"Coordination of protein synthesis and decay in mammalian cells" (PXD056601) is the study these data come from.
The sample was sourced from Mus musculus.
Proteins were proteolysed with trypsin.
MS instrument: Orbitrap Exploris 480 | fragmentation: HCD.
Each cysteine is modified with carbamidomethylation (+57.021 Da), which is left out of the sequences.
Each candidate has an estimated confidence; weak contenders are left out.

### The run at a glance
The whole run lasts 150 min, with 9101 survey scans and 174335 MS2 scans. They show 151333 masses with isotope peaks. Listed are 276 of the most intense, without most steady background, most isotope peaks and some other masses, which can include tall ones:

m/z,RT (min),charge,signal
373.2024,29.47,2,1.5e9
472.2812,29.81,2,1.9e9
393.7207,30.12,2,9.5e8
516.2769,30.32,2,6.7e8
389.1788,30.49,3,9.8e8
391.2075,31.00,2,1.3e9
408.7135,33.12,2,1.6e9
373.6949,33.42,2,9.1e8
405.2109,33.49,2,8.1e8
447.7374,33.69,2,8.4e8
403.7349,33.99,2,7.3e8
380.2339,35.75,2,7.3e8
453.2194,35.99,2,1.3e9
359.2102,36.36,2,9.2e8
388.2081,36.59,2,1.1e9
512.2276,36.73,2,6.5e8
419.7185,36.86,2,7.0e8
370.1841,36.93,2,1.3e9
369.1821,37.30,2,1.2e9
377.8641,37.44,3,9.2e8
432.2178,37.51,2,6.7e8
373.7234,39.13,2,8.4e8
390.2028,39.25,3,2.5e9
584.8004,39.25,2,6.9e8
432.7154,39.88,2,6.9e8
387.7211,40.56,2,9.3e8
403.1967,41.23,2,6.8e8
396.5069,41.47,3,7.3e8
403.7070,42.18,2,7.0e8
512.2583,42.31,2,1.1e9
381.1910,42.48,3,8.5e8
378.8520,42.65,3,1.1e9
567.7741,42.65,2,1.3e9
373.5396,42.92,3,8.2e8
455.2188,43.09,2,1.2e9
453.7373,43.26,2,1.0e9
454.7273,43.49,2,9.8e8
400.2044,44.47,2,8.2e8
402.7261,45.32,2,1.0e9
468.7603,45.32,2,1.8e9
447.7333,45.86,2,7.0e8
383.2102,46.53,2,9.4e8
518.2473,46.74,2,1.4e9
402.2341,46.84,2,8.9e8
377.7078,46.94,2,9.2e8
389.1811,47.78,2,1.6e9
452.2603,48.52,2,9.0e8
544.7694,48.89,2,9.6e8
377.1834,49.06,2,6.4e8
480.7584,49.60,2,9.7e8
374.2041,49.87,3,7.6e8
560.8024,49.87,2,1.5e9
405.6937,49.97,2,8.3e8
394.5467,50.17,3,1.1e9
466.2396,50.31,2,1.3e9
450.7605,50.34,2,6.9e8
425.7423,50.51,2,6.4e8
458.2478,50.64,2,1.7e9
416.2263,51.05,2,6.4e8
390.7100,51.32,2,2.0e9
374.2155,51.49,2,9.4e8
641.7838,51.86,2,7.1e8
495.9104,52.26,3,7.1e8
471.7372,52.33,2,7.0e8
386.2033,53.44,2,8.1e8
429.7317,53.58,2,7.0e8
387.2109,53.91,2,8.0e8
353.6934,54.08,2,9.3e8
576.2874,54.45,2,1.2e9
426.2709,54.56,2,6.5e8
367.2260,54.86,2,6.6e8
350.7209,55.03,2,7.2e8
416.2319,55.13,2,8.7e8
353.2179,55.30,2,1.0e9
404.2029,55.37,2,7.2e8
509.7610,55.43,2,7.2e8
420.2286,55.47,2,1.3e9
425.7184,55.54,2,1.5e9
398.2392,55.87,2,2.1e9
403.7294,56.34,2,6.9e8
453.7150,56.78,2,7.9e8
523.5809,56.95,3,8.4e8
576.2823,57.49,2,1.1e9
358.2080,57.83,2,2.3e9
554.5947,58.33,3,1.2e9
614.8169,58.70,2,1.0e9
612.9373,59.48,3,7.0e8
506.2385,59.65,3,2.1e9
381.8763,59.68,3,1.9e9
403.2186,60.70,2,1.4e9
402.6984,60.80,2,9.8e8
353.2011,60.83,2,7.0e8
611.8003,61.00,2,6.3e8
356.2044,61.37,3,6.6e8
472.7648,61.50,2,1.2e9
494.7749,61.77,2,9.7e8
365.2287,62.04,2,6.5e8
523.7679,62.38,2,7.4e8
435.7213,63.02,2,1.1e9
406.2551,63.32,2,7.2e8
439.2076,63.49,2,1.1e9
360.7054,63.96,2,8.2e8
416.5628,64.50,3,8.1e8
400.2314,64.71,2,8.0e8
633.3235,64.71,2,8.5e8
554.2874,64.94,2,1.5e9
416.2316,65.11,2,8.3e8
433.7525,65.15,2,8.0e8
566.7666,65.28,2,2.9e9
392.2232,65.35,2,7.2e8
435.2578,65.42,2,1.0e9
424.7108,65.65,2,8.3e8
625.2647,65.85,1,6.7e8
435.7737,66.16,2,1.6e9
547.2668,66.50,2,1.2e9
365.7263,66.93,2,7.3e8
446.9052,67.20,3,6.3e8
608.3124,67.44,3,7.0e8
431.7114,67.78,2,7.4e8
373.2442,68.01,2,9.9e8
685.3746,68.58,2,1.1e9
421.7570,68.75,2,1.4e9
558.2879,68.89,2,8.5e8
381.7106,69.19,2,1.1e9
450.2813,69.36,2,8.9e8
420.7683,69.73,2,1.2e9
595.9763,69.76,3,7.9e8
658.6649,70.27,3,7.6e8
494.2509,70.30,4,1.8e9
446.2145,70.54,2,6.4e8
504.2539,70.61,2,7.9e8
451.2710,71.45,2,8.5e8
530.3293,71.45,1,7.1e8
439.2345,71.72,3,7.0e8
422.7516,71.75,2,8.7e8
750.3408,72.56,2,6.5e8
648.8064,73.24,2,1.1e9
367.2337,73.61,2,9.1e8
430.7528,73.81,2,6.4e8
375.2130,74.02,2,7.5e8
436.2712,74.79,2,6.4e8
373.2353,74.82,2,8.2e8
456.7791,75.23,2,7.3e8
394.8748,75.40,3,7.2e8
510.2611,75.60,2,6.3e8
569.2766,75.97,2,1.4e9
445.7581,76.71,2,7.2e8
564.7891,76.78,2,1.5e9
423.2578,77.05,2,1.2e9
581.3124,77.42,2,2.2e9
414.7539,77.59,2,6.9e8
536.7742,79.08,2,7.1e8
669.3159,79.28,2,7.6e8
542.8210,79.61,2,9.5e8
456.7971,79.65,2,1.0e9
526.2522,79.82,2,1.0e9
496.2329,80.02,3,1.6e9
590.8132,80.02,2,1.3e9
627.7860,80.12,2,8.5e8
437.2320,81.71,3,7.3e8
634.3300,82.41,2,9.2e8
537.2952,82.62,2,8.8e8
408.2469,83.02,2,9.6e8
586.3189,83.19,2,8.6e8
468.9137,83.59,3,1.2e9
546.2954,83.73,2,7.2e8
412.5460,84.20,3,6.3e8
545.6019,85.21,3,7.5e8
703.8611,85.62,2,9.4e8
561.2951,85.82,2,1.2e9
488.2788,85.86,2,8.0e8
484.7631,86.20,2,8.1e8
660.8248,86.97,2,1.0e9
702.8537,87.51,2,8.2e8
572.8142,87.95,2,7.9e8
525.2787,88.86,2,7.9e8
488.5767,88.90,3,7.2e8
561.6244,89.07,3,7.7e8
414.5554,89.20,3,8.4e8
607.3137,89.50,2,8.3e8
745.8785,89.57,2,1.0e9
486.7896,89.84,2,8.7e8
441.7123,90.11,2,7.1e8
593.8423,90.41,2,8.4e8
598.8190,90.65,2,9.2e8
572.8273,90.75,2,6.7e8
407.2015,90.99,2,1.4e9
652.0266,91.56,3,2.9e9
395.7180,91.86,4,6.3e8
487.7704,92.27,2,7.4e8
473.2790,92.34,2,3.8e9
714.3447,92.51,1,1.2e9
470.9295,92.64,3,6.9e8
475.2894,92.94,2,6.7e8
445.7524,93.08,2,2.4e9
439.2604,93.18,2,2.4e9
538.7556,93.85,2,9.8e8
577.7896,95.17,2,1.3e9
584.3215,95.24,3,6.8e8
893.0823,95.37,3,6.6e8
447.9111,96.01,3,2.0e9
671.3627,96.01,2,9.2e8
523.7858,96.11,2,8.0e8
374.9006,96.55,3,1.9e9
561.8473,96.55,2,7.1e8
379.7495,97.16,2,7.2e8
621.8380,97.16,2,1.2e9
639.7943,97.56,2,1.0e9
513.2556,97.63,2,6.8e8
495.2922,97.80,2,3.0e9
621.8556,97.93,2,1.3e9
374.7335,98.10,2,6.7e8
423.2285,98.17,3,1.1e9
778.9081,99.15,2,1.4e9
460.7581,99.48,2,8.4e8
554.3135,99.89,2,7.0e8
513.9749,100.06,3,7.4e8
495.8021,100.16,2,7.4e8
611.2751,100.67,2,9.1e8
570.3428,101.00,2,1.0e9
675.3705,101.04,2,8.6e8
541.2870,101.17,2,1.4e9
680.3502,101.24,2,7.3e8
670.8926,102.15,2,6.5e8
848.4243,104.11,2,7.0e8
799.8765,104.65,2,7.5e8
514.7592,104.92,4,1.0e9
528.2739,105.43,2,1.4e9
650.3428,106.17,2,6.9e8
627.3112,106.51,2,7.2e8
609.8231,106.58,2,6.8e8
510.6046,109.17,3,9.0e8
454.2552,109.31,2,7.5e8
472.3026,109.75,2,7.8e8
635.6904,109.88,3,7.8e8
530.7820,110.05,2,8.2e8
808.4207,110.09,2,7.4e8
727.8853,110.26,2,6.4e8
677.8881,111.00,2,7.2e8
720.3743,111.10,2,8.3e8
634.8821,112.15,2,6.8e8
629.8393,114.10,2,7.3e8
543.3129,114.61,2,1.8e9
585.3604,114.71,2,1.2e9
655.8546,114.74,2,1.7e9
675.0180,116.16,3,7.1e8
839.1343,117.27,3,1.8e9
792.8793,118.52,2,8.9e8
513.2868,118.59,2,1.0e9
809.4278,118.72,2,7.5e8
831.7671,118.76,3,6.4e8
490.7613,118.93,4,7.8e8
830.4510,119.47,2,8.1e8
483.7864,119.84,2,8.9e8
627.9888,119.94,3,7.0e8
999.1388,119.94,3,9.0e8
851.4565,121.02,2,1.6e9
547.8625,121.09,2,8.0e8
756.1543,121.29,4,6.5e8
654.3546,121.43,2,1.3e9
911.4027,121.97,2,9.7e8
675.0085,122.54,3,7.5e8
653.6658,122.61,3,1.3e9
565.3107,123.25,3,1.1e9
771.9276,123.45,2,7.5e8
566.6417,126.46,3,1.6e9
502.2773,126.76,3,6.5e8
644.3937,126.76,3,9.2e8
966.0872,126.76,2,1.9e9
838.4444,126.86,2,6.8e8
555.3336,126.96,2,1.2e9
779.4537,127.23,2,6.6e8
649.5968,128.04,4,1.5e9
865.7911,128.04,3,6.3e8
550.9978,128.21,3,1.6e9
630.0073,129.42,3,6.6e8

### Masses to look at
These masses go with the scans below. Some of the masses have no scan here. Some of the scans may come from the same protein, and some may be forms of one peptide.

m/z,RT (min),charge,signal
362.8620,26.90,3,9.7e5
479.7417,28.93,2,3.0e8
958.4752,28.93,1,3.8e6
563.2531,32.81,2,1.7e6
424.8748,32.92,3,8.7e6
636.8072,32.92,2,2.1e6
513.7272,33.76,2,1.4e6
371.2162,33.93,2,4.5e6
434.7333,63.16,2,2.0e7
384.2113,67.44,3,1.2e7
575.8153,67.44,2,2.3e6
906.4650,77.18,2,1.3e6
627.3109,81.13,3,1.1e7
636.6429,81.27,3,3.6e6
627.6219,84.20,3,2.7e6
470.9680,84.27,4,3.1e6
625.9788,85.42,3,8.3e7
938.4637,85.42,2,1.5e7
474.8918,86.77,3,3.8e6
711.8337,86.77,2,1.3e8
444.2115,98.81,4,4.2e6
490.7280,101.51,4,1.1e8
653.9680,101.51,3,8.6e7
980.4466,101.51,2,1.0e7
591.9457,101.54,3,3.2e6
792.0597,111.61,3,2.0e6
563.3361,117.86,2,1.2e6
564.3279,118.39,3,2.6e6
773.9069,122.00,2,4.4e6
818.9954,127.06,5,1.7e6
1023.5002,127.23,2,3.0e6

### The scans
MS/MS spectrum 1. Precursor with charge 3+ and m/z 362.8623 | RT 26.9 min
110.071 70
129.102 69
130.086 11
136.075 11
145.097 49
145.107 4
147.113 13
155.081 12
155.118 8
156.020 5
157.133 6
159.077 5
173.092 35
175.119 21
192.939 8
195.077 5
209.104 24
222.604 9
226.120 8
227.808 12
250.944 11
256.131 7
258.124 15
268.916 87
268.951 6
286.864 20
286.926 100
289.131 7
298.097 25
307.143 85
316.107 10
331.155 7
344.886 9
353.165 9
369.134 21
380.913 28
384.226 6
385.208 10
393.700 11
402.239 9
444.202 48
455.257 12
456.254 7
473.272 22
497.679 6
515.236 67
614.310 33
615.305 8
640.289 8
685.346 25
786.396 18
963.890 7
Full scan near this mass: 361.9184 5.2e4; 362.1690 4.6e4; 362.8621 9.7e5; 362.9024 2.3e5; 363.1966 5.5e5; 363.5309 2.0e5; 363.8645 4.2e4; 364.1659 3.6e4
ID: KTATAVAHCK - confident, 99%
Peak annotations: 110.071 -> immonium H | 129.102 -> y1-H2O | 130.086 -> y1-NH3 | 145.097 -> internal TA-CO | 147.113 -> y1 | 155.081 -> internal TA-H2O | 173.092 -> internal TA | 209.104 -> internal AH | 222.604 -> y3^2 | 258.124 -> y4^2 | 289.131 -> y2-H2O | 298.097 -> internal HC | 307.143 -> y2 | 369.134 -> internal AHC | 384.226 -> b4-H2O | 385.208 -> b4-NH3 | 393.700 -> y7^2 | 402.239 -> b4 | 444.202 -> y3 | 455.257 -> b5-H2O | 473.272 -> b5 | 515.236 -> y4 | 614.310 -> y5 | 685.346 -> y6 | 786.396 -> y7

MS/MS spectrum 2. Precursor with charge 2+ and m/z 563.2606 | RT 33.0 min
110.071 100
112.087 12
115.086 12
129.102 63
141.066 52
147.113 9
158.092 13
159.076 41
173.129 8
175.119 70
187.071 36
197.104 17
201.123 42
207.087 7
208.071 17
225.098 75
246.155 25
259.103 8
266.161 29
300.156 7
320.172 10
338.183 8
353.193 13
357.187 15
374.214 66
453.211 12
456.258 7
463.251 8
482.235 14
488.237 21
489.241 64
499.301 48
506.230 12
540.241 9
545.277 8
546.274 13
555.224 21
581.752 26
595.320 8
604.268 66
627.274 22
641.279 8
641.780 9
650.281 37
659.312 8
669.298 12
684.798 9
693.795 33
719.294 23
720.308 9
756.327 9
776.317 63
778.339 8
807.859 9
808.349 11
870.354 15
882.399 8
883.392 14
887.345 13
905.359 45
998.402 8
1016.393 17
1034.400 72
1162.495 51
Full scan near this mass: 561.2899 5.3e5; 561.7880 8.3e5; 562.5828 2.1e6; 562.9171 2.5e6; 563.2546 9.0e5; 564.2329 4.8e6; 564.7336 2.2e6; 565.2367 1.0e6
ID: SGNIEHPEDK - tentative, 55%; alternatively YRM[+15.9949]YASYR - doubtful, 15%
Another sequence also explains some of the peaks.
Peak annotations for the leading candidate: 110.071 -> immonium H | 129.102 -> y1-H2O | 147.113 -> y1 | 259.103 -> b3 | 482.235 -> y8-H2O^2 | 488.237 -> y4
Looks chimeric with: ADLSHKEEGDDDQAR [z=3] - 175.119 -> y1 | 187.071 -> b2 | 246.155 -> y2 | 300.156 -> b3 | 374.214 -> y3 | 489.241 -> y4 | 604.268 -> y5 | 719.294 -> y6 | 776.317 -> y7 | 905.359 -> y8 | 1034.400 -> y9 | 1162.495 -> y10

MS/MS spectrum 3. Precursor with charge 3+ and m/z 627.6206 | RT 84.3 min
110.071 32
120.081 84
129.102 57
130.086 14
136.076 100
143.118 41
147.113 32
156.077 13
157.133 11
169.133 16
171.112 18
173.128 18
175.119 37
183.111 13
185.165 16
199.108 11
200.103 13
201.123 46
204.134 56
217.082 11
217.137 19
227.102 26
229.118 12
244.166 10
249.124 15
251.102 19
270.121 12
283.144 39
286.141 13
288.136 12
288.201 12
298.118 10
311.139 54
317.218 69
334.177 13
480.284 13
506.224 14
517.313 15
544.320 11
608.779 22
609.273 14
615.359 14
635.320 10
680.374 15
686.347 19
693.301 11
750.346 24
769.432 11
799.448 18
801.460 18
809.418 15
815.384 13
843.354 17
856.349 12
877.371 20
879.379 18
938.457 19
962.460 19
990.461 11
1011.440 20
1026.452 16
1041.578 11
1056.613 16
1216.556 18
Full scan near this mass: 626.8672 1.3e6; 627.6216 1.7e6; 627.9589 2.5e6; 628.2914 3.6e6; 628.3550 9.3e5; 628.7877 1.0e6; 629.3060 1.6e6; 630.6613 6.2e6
ID: LSSTEFPELGGGHAYCR - fairly confident, 90%
Peak annotations: 110.071 -> immonium H | 120.081 -> immonium F | 136.076 -> immonium Y | 173.128 -> a2 | 175.119 -> y1 | 183.111 -> b2-H2O | 201.123 -> b2 | 608.779 -> y11^2 | 877.371 -> y8 | 990.461 -> y9 | 1216.556 -> y11

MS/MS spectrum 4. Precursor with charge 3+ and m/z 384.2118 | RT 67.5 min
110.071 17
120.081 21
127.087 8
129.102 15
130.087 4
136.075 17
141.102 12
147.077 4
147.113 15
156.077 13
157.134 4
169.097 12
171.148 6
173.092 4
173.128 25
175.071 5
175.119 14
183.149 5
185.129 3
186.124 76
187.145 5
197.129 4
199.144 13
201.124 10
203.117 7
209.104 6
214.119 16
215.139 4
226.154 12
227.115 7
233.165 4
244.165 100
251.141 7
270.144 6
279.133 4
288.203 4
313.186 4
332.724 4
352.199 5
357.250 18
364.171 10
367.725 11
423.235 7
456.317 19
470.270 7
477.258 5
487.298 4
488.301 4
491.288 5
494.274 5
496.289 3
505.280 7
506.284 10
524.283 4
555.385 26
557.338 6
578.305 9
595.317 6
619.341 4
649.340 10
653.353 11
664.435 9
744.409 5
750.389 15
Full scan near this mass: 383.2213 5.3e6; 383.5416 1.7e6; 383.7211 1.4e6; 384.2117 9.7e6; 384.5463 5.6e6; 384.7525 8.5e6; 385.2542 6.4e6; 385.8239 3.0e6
ID: ISSLTATLHAH - confident, 99%
Peak annotations: 110.071 -> immonium H | 156.077 -> y1 | 173.128 -> a2 | 201.124 -> b2 | 209.104 -> y2-H2O | 227.115 -> y2 | 270.144 -> b3-H2O | 364.171 -> y3 | 423.235 -> y8-H2O^2 | 477.258 -> y4 | 578.305 -> y5 | 649.340 -> y6 | 750.389 -> y7

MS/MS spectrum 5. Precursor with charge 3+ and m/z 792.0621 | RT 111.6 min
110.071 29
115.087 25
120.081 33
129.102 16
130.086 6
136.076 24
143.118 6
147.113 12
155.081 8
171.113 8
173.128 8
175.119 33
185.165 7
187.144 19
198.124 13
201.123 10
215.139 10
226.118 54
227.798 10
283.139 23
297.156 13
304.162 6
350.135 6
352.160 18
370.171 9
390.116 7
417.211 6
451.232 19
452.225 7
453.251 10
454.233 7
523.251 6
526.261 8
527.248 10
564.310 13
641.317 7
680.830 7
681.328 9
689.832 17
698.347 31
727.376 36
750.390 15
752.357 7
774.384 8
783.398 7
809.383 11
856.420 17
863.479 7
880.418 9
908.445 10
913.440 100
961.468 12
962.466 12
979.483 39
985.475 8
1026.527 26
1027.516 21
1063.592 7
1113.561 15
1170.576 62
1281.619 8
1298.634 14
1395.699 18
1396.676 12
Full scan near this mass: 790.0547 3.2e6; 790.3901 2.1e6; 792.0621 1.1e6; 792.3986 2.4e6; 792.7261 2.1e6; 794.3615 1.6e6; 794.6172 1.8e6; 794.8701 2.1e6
ID: VAGPQPAQ[+0.9840]TGAPQGSLGEYLFER - leaning, 75%; alternatively VAGPQ[+0.9840]PAQTGAPQGSLGEYLFER - doubtful, 20%
Localization is not certain.
Peak annotations for the leading candidate: 120.081 -> immonium F | 136.076 -> immonium Y | 143.118 -> a2 | 155.081 -> internal GP | 171.113 -> b2 | 173.128 -> internal SL-CO | 175.119 -> y1 | 201.123 -> internal SL | 226.118 -> y3^2 | 283.139 -> internal GPQ | 297.156 -> internal QPA | 304.162 -> y2 | 350.135 -> internal GEY | 370.171 -> internal PQGS | 451.232 -> y3 | 453.251 -> b5 | 523.251 -> internal PQPAQ[+0.9840] | 527.248 -> internal PAQ[+0.9840]TGA | 564.310 -> y4 | 641.317 -> y11-NH3^2 | 689.832 -> y12-NH3^2 | 698.347 -> y12^2 | 727.376 -> y5 | 856.420 -> y6 | 908.445 -> b10 | 913.440 -> y7 | 961.468 -> y18^2 | 962.466 -> b11-NH3 | 979.483 -> b11 | 1026.527 -> y8 | 1113.561 -> y9 | 1170.576 -> y10 | 1281.619 -> y11-NH3 | 1298.634 -> y11 | 1395.699 -> y12

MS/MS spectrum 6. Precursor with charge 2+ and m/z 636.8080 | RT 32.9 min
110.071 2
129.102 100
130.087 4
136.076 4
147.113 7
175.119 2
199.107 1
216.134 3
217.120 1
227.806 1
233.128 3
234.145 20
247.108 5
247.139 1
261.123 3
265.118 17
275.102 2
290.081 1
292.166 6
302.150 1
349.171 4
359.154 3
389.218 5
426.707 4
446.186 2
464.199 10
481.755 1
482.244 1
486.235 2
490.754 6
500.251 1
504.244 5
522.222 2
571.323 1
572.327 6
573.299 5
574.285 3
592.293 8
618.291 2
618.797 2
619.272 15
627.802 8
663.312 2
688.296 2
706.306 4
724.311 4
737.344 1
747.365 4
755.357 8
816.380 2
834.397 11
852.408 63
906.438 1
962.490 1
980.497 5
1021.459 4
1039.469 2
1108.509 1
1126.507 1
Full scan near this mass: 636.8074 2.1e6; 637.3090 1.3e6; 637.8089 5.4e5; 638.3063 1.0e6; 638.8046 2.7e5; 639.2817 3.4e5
ID: EYKPYKDDSK - confident, 99%
Peak annotations: 129.102 -> y1-H2O | 130.087 -> y1-NH3 | 136.076 -> immonium Y | 147.113 -> y1 | 216.134 -> y2-H2O | 217.120 -> y2-NH3 | 233.128 -> internal PY-CO | 234.145 -> y2 | 261.123 -> internal PY | 265.118 -> a2 | 275.102 -> b2-H2O | 292.166 -> internal YK | 349.171 -> y3 | 359.154 -> internal KDD | 389.218 -> internal YKP | 426.707 -> y7^2 | 446.186 -> y4-H2O | 464.199 -> y4 | 481.755 -> y8-H2O^2 | 482.244 -> y8-NH3^2 | 490.754 -> y8^2 | 500.251 -> b4-H2O | 504.244 -> internal PYKD | 522.222 -> internal YKDD | 574.285 -> y5-H2O | 592.293 -> y5 | 619.272 -> internal PYKDD | 627.802 -> precursor-H2O^2 | 663.312 -> b5-H2O | 706.306 -> internal PYKDDS | 737.344 -> y6-H2O | 755.357 -> y6 | 834.397 -> y7-H2O | 852.408 -> y7 | 906.438 -> b7-H2O | 962.490 -> y8-H2O | 980.497 -> y8 | 1021.459 -> b8-H2O | 1039.469 -> b8 | 1126.507 -> b9

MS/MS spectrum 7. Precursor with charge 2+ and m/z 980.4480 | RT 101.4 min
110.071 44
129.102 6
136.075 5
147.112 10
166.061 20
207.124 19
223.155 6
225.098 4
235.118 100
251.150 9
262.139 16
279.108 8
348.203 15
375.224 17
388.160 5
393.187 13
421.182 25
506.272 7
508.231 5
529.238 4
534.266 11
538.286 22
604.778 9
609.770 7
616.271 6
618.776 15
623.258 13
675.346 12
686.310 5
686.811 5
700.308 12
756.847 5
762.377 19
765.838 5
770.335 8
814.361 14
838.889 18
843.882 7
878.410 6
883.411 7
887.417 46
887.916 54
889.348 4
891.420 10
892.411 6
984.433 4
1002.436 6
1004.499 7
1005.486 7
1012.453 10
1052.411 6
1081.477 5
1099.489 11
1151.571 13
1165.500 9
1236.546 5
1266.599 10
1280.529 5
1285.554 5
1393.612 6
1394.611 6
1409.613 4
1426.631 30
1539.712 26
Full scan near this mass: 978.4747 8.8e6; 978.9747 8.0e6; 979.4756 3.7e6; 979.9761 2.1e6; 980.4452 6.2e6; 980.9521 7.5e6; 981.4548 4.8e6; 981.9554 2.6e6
ID: ADPHLCDFLESHYLDK - confident, 99%
Peak annotations: 110.071 -> immonium H | 129.102 -> y1-H2O | 136.075 -> immonium Y | 147.112 -> y1 | 207.124 -> internal PH-CO | 223.155 -> internal HL-CO | 225.098 -> internal SH | 235.118 -> internal PH | 251.150 -> internal HL | 262.139 -> y2 | 348.203 -> internal PHL | 375.224 -> y3 | 388.160 -> internal SHY | 393.187 -> a4 | 421.182 -> b4 | 506.272 -> a5 | 508.231 -> internal PHLC | 529.238 -> internal HYLD | 534.266 -> b5 | 538.286 -> y4 | 623.258 -> internal PHLCD | 675.346 -> y5 | 762.377 -> y6 | 838.889 -> y13^2 | 878.410 -> y14-H2O^2 | 887.417 -> y14^2 | 887.916 -> y14^2 13C | 891.420 -> y7 | 1004.499 -> y8 | 1151.571 -> y9 | 1266.599 -> y10 | 1285.554 -> b11 | 1409.613 -> y11-NH3 | 1426.631 -> y11 | 1539.712 -> y12

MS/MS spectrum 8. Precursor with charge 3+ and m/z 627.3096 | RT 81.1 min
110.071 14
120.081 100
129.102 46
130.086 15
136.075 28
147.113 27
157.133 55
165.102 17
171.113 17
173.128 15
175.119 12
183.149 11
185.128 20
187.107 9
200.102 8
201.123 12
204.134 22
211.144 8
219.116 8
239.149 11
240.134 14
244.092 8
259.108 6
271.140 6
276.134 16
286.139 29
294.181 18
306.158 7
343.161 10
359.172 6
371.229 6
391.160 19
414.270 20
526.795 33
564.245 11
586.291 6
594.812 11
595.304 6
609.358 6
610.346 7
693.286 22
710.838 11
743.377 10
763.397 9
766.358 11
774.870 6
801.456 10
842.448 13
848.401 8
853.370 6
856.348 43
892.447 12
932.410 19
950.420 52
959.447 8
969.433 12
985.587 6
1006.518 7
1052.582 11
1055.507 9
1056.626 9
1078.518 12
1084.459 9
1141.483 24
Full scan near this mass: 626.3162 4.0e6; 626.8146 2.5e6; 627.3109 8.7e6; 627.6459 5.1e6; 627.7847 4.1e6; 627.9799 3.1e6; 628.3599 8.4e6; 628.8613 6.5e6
ID: ALFQDVQKPSQDEW[+3.9949]GK - fairly confident, 85%
Peak annotations: 120.081 -> immonium F | 129.102 -> y1-H2O | 130.086 -> y1-NH3 | 147.113 -> y1 | 157.133 -> a2 | 185.128 -> b2 | 187.107 -> y2-NH3 | 204.134 -> y2 | 343.161 -> internal QDV | 391.160 -> internal FQD | 710.838 -> y12^2 | 766.358 -> y13-NH3^2 | 774.870 -> y13^2 | 848.401 -> y14^2 | 853.370 -> y7 | 932.410 -> y8-H2O | 950.420 -> y8 | 1078.518 -> y9

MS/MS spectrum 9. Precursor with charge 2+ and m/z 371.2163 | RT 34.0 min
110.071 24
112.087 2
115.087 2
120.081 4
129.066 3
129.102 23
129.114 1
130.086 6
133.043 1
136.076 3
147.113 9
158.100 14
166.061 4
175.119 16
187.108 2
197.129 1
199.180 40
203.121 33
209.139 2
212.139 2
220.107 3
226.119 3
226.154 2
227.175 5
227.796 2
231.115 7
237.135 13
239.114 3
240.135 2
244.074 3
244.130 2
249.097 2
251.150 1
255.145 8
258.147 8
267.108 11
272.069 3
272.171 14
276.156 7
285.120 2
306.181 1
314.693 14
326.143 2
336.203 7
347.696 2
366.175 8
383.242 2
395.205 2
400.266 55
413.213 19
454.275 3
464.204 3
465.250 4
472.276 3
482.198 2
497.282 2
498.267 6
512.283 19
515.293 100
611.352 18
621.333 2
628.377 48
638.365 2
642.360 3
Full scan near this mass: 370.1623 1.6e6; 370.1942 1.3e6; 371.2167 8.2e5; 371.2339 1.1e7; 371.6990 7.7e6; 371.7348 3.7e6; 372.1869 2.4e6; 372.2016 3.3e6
ID: VSTHLGK - fairly confident, 90%
Peak annotations: 110.071 -> immonium H | 129.102 -> y1-H2O | 130.086 -> y1-NH3 | 147.113 -> y1 | 187.108 -> b2 | 454.275 -> y4 | 642.360 -> y6

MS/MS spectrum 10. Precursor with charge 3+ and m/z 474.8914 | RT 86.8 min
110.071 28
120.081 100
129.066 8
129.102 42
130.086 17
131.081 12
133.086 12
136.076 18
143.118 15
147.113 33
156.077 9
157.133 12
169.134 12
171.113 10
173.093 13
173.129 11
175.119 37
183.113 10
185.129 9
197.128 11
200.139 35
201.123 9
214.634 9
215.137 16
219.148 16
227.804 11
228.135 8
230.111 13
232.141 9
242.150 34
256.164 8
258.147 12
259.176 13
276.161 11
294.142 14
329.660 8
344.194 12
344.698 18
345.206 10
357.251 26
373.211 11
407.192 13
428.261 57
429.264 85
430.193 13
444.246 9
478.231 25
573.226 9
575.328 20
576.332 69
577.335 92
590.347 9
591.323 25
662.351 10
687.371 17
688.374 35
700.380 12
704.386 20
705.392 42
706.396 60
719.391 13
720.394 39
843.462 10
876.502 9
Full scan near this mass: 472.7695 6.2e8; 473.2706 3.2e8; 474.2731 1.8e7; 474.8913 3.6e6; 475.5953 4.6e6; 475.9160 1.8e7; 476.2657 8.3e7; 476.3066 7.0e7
ID: TQEAMEAALAMEK - fairly confident, 90%
Peak annotations: 129.102 -> y1-H2O | 130.086 -> y1-NH3 | 147.113 -> y1 | 230.111 -> b2 | 258.147 -> y2-H2O | 407.192 -> y3 | 430.193 -> b4 | 478.231 -> y4 | 591.323 -> y5 | 662.351 -> y6

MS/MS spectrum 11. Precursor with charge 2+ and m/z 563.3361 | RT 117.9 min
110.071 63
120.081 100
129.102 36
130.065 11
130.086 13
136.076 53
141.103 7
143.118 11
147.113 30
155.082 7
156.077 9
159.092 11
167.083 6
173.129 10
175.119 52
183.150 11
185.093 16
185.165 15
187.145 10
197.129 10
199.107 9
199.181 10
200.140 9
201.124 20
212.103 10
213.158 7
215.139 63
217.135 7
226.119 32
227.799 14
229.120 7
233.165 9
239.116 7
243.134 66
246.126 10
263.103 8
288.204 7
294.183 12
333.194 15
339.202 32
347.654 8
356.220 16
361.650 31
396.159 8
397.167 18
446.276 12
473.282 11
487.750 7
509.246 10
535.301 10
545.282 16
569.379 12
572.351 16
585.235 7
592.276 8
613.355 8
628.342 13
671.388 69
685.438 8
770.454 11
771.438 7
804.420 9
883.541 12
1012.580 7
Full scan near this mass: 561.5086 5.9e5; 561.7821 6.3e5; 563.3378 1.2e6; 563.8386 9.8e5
ID: LELVPQIWK - confident, 99%
Peak annotations: 129.102 -> y1-H2O | 130.086 -> y1-NH3 | 147.113 -> y1 | 159.092 -> immonium W | 215.139 -> a2 | 243.134 -> b2 | 333.194 -> y2 | 339.202 -> internal PQI | 356.220 -> b3 | 446.276 -> y3 | 671.388 -> y5 | 770.454 -> y6 | 883.541 -> y7 | 1012.580 -> y8

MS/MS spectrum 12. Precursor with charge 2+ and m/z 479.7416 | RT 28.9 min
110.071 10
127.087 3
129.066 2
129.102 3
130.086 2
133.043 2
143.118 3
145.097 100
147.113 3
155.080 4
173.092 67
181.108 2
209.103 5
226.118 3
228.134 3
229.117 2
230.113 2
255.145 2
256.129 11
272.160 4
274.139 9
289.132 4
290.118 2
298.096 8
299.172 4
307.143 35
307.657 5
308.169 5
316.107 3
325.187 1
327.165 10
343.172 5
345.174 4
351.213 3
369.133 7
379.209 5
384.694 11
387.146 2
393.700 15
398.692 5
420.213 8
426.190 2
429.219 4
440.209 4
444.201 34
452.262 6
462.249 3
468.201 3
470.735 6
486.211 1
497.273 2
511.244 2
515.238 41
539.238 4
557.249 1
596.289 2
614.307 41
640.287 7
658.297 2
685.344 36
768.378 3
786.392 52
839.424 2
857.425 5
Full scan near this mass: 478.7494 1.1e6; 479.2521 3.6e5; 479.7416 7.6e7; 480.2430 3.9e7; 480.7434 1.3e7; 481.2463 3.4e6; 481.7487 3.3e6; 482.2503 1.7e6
Compared with scan 1, the neutral mass is about 128.10 Da lighter. Shared peaks include that scan's y1, y2, y3, y4, y5, y6, y7 and y7^2. Moved by the same mass: scan 1's b4 to 274.139 (b3 here), b5 to 345.174 (b4 here).
ID: TATAVAHCK - confident, 99%
Peak annotations: 110.071 -> immonium H | 129.102 -> y1-H2O | 130.086 -> y1-NH3 | 133.043 -> immonium C(cam) | 145.097 -> a2 | 147.113 -> y1 | 155.080 -> b2-H2O | 173.092 -> b2 | 181.108 -> internal AH-CO | 209.103 -> internal AH | 256.129 -> b3-H2O | 272.160 -> internal TAV | 274.139 -> b3 | 289.132 -> y2-H2O | 290.118 -> y2-NH3 | 298.096 -> internal HC | 307.143 -> y2 | 307.657 -> y5^2 | 308.169 -> internal VAH | 327.165 -> b4-H2O | 343.172 -> y6^2 | 345.174 -> b4 | 369.133 -> internal AHC | 379.209 -> internal AVAH | 384.694 -> y7-H2O^2 | 393.700 -> y7^2 | 420.213 -> y8-H2O^2 | 426.190 -> y3-H2O | 429.219 -> y8^2 | 444.201 -> y3 | 468.201 -> internal VAHC | 470.735 -> precursor-H2O^2 | 497.273 -> b6-H2O | 515.238 -> y4 | 614.307 -> y5 | 685.344 -> y6 | 768.378 -> y7-H2O | 786.392 -> y7 | 839.424 -> y8-H2O | 857.425 -> y8

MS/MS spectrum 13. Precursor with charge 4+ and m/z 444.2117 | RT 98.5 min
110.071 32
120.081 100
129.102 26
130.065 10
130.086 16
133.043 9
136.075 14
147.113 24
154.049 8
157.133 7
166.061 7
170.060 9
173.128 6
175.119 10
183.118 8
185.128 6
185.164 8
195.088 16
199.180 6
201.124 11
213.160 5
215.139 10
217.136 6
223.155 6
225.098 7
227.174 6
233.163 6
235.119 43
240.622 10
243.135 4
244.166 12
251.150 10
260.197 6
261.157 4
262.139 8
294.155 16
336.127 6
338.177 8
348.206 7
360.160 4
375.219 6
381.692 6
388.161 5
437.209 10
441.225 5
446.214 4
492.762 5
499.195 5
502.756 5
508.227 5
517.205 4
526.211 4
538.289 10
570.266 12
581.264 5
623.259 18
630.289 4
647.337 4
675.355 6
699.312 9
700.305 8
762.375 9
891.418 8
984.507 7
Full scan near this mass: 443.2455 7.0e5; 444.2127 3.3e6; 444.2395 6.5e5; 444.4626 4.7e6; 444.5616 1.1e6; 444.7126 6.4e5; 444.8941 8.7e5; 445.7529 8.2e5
Relative to scan 7, the neutral mass is about 186.06 Da lighter. Shared peaks include scan 7's y1, y2, y3, y4, y5, y6 and y7. Moved by the same mass: scan 7's b4 to 235.119 (b2 here), b5 to 348.206 (b3 here).
ID: PHLCDFLESHYLDK - confident, 99%
Peak annotations: 110.071 -> immonium H | 120.081 -> immonium F | 129.102 -> y1-H2O | 130.086 -> y1-NH3 | 133.043 -> immonium C(cam) | 136.075 -> immonium Y | 147.113 -> y1 | 215.139 -> internal LE-CO | 223.155 -> internal HL-CO | 225.098 -> internal SH | 233.163 -> internal FL-CO | 235.119 -> b2 | 243.135 -> internal LE | 251.150 -> internal HL | 261.157 -> internal FL | 262.139 -> y2 | 338.177 -> y5^2 | 348.206 -> b3 | 375.219 -> y3 | 381.692 -> y6^2 | 388.161 -> internal SHY | 437.209 -> y7-H2O^2 | 446.214 -> y7^2 | 502.756 -> y8^2 | 508.227 -> b4 | 517.205 -> internal ESHY | 526.211 -> internal HLCD | 538.289 -> y4 | 623.259 -> b5 | 675.355 -> y5 | 700.305 -> b11^2 | 762.375 -> y6 | 891.418 -> y7

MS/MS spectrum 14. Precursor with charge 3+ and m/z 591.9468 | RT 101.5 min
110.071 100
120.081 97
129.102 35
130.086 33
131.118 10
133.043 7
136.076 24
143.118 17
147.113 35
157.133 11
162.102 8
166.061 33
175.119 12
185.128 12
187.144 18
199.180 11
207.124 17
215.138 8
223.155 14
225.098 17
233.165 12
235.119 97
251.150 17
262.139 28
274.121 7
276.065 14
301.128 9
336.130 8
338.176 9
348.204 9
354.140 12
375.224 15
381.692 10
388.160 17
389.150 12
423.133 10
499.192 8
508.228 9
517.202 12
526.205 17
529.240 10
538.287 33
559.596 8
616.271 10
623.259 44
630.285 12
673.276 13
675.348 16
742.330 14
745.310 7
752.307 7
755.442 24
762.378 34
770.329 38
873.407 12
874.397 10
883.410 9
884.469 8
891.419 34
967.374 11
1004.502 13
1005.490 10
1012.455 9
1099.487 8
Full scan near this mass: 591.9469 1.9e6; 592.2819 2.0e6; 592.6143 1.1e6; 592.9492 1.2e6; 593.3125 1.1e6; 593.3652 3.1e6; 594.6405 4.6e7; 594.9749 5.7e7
The same neutral mass as scan 13, at another charge, but 3 min later. Recurring here: that scan's y2, y3, y4, y5, y5^2, y6, y6^2 and y7.
ID: PHLCDFLESHYLDK - confident, 99%
Peak annotations: 110.071 -> immonium H | 120.081 -> immonium F | 129.102 -> y1-H2O | 130.086 -> y1-NH3 | 133.043 -> immonium C(cam) | 136.076 -> immonium Y | 147.113 -> y1 | 207.124 -> a2 | 223.155 -> internal HL-CO | 225.098 -> internal SH | 235.119 -> b2 | 251.150 -> internal HL | 262.139 -> y2 | 274.121 -> internal LC | 276.065 -> internal CD | 301.128 -> internal HY | 336.130 -> internal ESH-H2O | 338.176 -> y5^2 | 348.204 -> b3 | 354.140 -> internal ESH | 375.224 -> y3 | 381.692 -> y6^2 | 388.160 -> internal SHY | 389.150 -> internal LCD | 423.133 -> internal CDF | 508.228 -> b4 | 517.202 -> internal ESHY | 526.205 -> internal HLCD | 529.240 -> internal HYLD | 538.287 -> y4 | 559.596 -> y13^3 | 623.259 -> b5 | 675.348 -> y5 | 742.330 -> a6 | 762.378 -> y6 | 770.329 -> b6 | 873.407 -> y7-H2O | 874.397 -> y7-NH3 | 883.410 -> b7 | 891.419 -> y7 | 1004.502 -> y8 | 1012.455 -> b8 | 1099.487 -> b9

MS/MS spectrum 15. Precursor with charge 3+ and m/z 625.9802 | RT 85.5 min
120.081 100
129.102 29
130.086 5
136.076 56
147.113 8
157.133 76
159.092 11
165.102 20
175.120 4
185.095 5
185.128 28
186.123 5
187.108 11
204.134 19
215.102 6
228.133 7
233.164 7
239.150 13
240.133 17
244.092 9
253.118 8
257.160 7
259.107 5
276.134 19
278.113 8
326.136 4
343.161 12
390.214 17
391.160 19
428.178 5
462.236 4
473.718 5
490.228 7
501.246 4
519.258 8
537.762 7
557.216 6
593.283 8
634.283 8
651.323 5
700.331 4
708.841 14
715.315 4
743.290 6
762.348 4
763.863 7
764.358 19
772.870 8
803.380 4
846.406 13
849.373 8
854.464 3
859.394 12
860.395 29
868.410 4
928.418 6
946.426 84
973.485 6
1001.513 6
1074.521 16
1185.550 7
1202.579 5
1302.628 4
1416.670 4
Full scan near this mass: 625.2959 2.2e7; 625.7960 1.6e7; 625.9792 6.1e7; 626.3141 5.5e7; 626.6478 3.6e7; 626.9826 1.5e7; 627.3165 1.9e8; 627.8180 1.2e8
Against scan 8, the neutral mass is about 3.99 Da lighter. Shared peaks include that scan's b2, y1 and y2. Moved by the same mass, divided by the ion's charge: scan 8's y7 to 849.373, y8 to 946.426, y9 to 1074.521, y12^2 to 708.841, y13^2 to 772.870.
ID: ALFQDVQKPSQDEWGK - confident, 99%
Peak annotations: 120.081 -> immonium F | 129.102 -> y1-H2O | 130.086 -> y1-NH3 | 147.113 -> y1 | 157.133 -> a2 | 159.092 -> immonium W | 185.128 -> b2 | 186.123 -> y2-H2O | 187.108 -> y2-NH3 | 204.134 -> y2 | 215.102 -> internal DV | 228.133 -> internal VQ | 244.092 -> internal QD | 257.160 -> internal QK | 276.134 -> internal FQ | 343.161 -> internal QDV | 390.214 -> y3 | 391.160 -> internal FQD | 428.178 -> internal PSQD | 473.718 -> y8^2 | 490.228 -> internal FQDV | 501.246 -> y4-H2O | 519.258 -> y4 | 537.762 -> y9^2 | 557.216 -> internal PSQDE | 593.283 -> y10-NH3^2 | 634.283 -> y5 | 651.323 -> y11^2 | 700.331 -> y12-NH3^2 | 708.841 -> y12^2 | 762.348 -> y6 | 763.863 -> y13-H2O^2 | 764.358 -> y13-NH3^2 | 772.870 -> y13^2 | 846.406 -> y14^2 | 849.373 -> y7 | 928.418 -> y8-H2O | 946.426 -> y8 | 1074.521 -> y9 | 1185.550 -> y10-NH3 | 1202.579 -> y10 | 1416.670 -> y12

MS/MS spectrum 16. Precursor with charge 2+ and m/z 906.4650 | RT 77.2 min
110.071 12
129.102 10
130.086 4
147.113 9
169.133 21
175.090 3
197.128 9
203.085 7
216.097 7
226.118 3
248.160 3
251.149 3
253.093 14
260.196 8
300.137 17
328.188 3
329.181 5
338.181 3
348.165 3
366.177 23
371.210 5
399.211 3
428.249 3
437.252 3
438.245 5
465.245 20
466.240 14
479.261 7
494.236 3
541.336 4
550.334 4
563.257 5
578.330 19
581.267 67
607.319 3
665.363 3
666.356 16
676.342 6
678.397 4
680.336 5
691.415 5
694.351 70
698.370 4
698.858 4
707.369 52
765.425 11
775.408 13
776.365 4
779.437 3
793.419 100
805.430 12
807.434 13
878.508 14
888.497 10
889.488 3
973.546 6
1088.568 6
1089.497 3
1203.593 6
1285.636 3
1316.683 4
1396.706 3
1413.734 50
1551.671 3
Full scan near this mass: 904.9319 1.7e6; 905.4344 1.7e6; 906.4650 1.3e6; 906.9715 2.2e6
ID: MAPVPLDDSNRPASLTK - confident, 99%
Peak annotations: 129.102 -> y1-H2O | 130.086 -> y1-NH3 | 147.113 -> y1 | 175.090 -> a2 | 203.085 -> b2 | 248.160 -> y2 | 300.137 -> b3 | 698.370 -> y13-H2O^2 | 698.858 -> y13-NH3^2 | 707.369 -> y13^2 | 805.430 -> y15^2 | 973.546 -> y9 | 1088.568 -> y10 | 1203.593 -> y11 | 1316.683 -> y12 | 1396.706 -> y13-NH3 | 1413.734 -> y13

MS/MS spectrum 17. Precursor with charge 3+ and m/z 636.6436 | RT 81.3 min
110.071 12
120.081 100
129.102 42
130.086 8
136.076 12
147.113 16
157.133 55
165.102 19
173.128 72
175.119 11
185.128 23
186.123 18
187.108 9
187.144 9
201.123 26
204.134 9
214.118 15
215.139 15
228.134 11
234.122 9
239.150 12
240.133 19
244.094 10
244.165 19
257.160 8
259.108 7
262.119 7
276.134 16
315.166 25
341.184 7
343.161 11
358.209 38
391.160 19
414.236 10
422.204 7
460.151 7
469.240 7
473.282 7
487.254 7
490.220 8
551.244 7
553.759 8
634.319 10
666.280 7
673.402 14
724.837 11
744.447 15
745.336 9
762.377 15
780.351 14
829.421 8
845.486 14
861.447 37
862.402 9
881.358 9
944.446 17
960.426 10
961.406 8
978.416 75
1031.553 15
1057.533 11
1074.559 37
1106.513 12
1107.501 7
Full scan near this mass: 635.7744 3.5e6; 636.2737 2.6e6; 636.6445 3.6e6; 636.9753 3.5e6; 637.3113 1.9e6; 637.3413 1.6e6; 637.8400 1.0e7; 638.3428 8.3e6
Compared with scan 15, this peptide measures about 31.99 Da heavier. The peaks in common include that scan's b2, y1 and y2. Moved by the same mass: that scan's y3 to 422.204, y4 to 551.244, y5 to 666.280, y7 to 881.358, y8 to 978.416.
ID: ALFQDVQKPSQDEW[+31.9898]GK - fairly confident, 90%
Peak annotations: 120.081 -> immonium F | 129.102 -> y1-H2O | 130.086 -> y1-NH3 | 147.113 -> y1 | 157.133 -> a2 | 185.128 -> b2 | 186.123 -> y2-H2O | 187.108 -> y2-NH3 | 204.134 -> y2 | 343.161 -> internal QDV | 391.160 -> internal FQD | 422.204 -> y3 | 551.244 -> y4 | 553.759 -> y9^2 | 666.280 -> y5 | 724.837 -> y12^2 | 780.351 -> y13-NH3^2 | 862.402 -> y14^2 | 881.358 -> y7 | 978.416 -> y8 | 1106.513 -> y9

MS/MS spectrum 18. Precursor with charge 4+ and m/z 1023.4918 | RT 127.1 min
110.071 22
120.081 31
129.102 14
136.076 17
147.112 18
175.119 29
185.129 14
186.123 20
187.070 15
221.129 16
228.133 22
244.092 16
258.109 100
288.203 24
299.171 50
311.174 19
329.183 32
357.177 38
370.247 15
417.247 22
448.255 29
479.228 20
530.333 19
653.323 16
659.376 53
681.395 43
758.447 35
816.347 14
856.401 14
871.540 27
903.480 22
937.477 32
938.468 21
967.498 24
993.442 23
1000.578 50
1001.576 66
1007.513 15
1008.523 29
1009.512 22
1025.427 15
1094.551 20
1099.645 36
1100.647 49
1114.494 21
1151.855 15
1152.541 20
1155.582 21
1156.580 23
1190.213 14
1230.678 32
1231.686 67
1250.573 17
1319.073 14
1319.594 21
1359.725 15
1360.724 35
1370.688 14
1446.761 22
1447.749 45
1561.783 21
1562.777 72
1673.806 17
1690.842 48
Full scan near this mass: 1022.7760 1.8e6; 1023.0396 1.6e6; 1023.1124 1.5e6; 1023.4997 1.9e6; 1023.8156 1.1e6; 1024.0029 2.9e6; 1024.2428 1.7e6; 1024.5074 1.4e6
ID: LANVQLLDIDGGFVHSDGAISCHDMFDFLHLTGGGYAK - tentative, 60%
Peak annotations: 110.071 -> immonium H | 120.081 -> immonium F | 129.102 -> y1-H2O | 136.076 -> immonium Y | 147.112 -> y1 | 185.129 -> b2 | 299.171 -> b3 | 653.323 -> y7 | 903.480 -> y9 | 1009.512 -> b20-H2O^2
Looks chimeric with: ADAVQDSEMVELVELEIR [z=2] - 175.119 -> y1 | 187.070 -> b2 | 258.109 -> b3 | 288.203 -> y2 | 357.177 -> b4 | 417.247 -> y3 | 530.333 -> y4 | 659.376 -> y5 | 1230.678 -> y10 | 1359.725 -> y11 | 1561.783 -> y13

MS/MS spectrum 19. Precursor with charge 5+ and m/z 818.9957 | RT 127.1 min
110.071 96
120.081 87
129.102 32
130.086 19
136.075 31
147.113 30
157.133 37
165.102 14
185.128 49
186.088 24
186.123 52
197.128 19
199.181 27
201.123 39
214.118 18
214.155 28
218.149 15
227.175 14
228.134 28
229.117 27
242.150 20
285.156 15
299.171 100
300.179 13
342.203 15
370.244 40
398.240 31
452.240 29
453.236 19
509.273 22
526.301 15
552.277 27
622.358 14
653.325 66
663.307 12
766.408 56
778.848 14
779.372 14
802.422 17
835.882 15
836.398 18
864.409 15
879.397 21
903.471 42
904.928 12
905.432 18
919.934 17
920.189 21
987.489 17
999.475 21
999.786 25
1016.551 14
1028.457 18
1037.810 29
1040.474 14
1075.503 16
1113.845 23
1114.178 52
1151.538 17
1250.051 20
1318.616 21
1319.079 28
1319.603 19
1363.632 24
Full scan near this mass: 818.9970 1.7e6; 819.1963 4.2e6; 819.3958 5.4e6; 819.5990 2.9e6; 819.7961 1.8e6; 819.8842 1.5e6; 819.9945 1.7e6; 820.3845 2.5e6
ID: LANVQLLDIDGGFVHSDGAISCHDMFDFLHLTGGGYAK - confident, 99%
Peak annotations: 110.071 -> immonium H | 120.081 -> immonium F | 129.102 -> y1-H2O | 130.086 -> y1-NH3 | 136.075 -> immonium Y | 147.113 -> y1 | 157.133 -> a2 | 185.128 -> b2 | 186.088 -> internal AN | 186.123 -> internal NV-CO | 199.181 -> internal LL-CO | 201.123 -> y2-NH3 | 214.118 -> internal NV | 214.155 -> internal QL-CO | 218.149 -> y2 | 227.175 -> internal LL | 228.134 -> internal VQ | 229.117 -> internal LD | 242.150 -> internal QL | 285.156 -> internal ANV | 299.171 -> b3 | 342.203 -> internal LLD | 370.244 -> a4 | 398.240 -> b4 | 452.240 -> y9^2 | 509.273 -> b5-NH3 | 526.301 -> b5 | 552.277 -> y6 | 622.358 -> b6-NH3 | 653.325 -> y7 | 766.408 -> y8 | 836.398 -> y15^2 | 879.397 -> y24^3 | 903.471 -> y9 | 904.928 -> y16^2 | 905.432 -> y16^2 13C | 1016.551 -> y10 | 1028.457 -> y18^2 | 1037.810 -> y29^3 | 1075.503 -> y30^3 | 1113.845 -> y31^3 | 1114.178 -> y31^3 13C | 1151.538 -> y32^3 | 1250.051 -> y23^2

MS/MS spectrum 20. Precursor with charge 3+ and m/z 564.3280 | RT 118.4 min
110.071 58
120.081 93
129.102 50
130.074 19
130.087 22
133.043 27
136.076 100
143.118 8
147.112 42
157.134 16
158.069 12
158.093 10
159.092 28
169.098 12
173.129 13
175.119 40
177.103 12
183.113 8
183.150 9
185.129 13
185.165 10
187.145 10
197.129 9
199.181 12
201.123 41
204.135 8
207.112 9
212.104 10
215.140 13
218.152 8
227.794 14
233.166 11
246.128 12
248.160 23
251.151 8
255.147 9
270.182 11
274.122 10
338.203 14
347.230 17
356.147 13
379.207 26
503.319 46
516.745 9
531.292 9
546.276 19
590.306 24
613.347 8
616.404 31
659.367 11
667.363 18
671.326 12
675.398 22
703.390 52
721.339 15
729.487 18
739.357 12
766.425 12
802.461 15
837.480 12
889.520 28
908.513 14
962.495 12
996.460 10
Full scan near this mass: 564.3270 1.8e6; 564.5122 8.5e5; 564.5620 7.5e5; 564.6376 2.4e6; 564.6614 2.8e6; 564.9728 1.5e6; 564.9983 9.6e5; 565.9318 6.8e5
ID: LQHPNIVCLLGVVTK - confident, 99%
Peak annotations: 110.071 -> immonium H | 129.102 -> y1-H2O | 130.087 -> y1-NH3 | 133.043 -> immonium C(cam) | 147.112 -> y1 | 215.140 -> y4-NH3^2 | 248.160 -> y2 | 270.182 -> internal LGV | 347.230 -> y3 | 379.207 -> b3 | 503.319 -> y5 | 590.306 -> b5 | 616.404 -> y6 | 675.398 -> a6 | 703.390 -> b6 | 729.487 -> y7 | 802.461 -> b7 | 889.520 -> y8 | 962.495 -> b8

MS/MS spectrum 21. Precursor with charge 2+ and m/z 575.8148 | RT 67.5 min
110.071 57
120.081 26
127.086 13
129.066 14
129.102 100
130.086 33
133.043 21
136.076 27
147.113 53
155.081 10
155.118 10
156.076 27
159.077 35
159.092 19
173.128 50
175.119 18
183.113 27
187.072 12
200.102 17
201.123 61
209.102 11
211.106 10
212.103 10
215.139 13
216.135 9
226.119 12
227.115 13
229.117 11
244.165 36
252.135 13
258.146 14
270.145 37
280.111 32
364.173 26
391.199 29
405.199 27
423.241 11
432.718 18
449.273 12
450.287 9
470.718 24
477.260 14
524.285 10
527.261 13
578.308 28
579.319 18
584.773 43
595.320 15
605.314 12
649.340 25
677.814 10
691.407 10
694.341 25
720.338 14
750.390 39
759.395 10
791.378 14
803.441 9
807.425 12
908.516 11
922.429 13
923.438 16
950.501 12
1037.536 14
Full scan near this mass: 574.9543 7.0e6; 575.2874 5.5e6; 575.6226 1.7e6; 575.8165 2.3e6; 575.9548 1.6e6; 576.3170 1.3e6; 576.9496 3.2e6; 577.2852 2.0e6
The same neutral mass as scan 4, in a different charge state and at about the same time. Shared peaks include scan 4's b2, y1, y2, y3, y4, y5, y6 and y7.
ID: ISSLTATLHAH - confident, 99%
Peak annotations: 110.071 -> immonium H | 156.076 -> y1 | 173.128 -> a2 | 183.113 -> b2-H2O | 201.123 -> b2 | 209.102 -> y2-H2O | 227.115 -> y2 | 270.145 -> b3-H2O | 364.173 -> y3 | 423.241 -> y8-H2O^2 | 477.260 -> y4 | 578.308 -> y5 | 649.340 -> y6 | 750.390 -> y7 | 950.501 -> y9 | 1037.536 -> y10

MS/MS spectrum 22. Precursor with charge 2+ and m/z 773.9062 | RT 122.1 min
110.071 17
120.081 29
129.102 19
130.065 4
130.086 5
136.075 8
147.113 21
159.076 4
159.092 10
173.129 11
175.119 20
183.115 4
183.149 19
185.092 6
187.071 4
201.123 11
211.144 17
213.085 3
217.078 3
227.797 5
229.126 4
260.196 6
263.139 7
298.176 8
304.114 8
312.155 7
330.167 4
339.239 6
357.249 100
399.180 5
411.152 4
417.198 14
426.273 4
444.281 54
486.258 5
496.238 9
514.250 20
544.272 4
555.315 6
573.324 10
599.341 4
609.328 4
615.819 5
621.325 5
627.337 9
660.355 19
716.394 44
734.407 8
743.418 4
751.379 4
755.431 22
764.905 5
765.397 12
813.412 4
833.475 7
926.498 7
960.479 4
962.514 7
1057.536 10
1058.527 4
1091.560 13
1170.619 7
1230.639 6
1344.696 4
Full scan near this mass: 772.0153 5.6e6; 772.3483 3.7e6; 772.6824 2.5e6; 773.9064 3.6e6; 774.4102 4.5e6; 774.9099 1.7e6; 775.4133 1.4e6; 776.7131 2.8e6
ID: DALREEVLMLMAR - confident, 99%
Peak annotations: 159.076 -> a2 | 175.119 -> y1 | 187.071 -> b2 | 229.126 -> y2-NH3 | 615.819 -> y10-NH3^2 | 621.325 -> y5 | 716.394 -> y12^2 | 734.407 -> y6 | 764.905 -> precursor-H2O^2 | 765.397 -> precursor-NH3^2 | 813.412 -> b7 | 833.475 -> y7 | 926.498 -> b8 | 962.514 -> y8 | 1057.536 -> b9 | 1091.560 -> y9 | 1170.619 -> b10 | 1230.639 -> y10-NH3

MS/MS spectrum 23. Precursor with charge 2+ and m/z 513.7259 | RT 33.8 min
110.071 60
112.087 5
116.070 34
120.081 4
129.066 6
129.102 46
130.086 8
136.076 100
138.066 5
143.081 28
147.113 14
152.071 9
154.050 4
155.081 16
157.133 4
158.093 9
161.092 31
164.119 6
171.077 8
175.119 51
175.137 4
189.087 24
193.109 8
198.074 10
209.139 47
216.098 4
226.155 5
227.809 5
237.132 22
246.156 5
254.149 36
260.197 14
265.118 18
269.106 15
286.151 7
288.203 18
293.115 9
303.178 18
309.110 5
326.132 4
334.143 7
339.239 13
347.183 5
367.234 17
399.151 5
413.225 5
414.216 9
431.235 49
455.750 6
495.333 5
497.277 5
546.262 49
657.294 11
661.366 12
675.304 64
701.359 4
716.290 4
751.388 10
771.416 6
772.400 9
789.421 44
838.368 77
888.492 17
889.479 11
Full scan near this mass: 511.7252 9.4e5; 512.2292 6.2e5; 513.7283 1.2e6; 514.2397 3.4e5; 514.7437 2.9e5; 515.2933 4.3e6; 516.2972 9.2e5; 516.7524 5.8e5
ID: STYEDQGAR - confident, 99%
Peak annotations: 112.087 -> immonium R-NH3 | 129.066 -> internal GA | 136.076 -> immonium Y | 158.093 -> y1-NH3 | 161.092 -> a2 | 171.077 -> b2-H2O | 175.119 -> y1 | 189.087 -> b2 | 246.156 -> y2 | 265.118 -> y5-NH3^2 | 286.151 -> y3-NH3 | 293.115 -> internal YE | 303.178 -> y3 | 334.143 -> b3-H2O | 413.225 -> y4-H2O | 431.235 -> y4 | 546.262 -> y5 | 657.294 -> y6-H2O | 675.304 -> y6 | 838.368 -> y7

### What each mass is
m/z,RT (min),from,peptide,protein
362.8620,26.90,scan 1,KTATAVAHCK,Rps16
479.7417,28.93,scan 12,TATAVAHCK,Rps16
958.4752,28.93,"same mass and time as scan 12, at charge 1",TATAVAHCK,Rps16
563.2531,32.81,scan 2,SGNIEHPEDK (uncertain),"Mgat4b, if the peptide is right"
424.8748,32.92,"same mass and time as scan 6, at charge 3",EYKPYKDDSK,Bclaf1
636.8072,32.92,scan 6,EYKPYKDDSK,Bclaf1
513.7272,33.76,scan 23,STYEDQGAR,a variant or close relative of Ptcd3
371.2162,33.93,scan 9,VSTHLGK,Tmem65
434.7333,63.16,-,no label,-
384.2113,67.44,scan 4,ISSLTATLHAH,Nol12
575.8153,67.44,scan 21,ISSLTATLHAH,Nol12
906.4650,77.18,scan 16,MAPVPLDDSNRPASLTK,Bclaf1
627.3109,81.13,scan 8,ALFQDVQKPSQDEW[+3.9949]GK,Ftl1
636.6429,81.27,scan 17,ALFQDVQKPSQDEW[+31.9898]GK,Ftl1
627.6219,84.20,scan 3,LSSTEFPELGGGHAYCR,Ror2
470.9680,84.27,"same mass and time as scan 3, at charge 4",LSSTEFPELGGGHAYCR,Ror2
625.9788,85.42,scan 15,ALFQDVQKPSQDEWGK,Ftl1
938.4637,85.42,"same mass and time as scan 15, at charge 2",ALFQDVQKPSQDEWGK,Ftl1
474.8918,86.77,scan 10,TQEAMEAALAMEK,Ftl1
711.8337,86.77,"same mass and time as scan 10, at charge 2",TQEAMEAALAMEK,Ftl1
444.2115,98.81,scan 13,PHLCDFLESHYLDK,Ftl1
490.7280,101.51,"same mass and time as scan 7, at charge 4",ADPHLCDFLESHYLDK,a variant or close relative of Ftl1
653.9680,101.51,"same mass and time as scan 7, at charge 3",ADPHLCDFLESHYLDK,a variant or close relative of Ftl1
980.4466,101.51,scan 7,ADPHLCDFLESHYLDK,a variant or close relative of Ftl1
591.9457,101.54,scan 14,PHLCDFLESHYLDK,Ftl1
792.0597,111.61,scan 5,VAGPQPAQ[+0.9840]TGAPQGSLGEYLFER (site uncertain),Ftl1
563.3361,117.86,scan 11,LELVPQIWK,Ptcd3
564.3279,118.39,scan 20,LQHPNIVCLLGVVTK,Ror2
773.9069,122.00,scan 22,DALREEVLMLMAR,Ptcd3
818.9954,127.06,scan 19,LANVQLLDIDGGFVHSDGAISCHDMFDFLHLTGGGYAK,Pafah1b2
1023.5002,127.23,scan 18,LANVQLLDIDGGFVHSDGAISCHDMFDFLHLTGGGYAK (uncertain),"Pafah1b2, if the peptide is right"

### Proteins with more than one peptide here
- Scans 1 and 12: 2 peptides of Small ribosomal subunit protein uS9 (Rps16, P14131). These scans cover residues 17-26 of its 146 residues.
- Scans 3 and 20: 2 peptides of Tyrosine-protein kinase transmembrane receptor ROR2 (Ror2, Q9Z138). These scans cover residues 350-366 and 531-545 of its 944 residues.
- Scans 5, 7, 8, 10, 13, 14, 15 and 17: 5 peptides of Ferritin light chain 1 (Ftl1, P29391) or of its close relatives.
- Scans 6 and 16: 2 peptides of Bcl-2-associated transcription factor 1 (Bclaf1, Q8K019). These scans cover residues 549-565 and 730-739 of its 919 residues.
- Scans 11, 22 and 23: 3 peptides of Small ribosomal subunit protein mS39 (Ptcd3, Q14C51) or of its close relatives.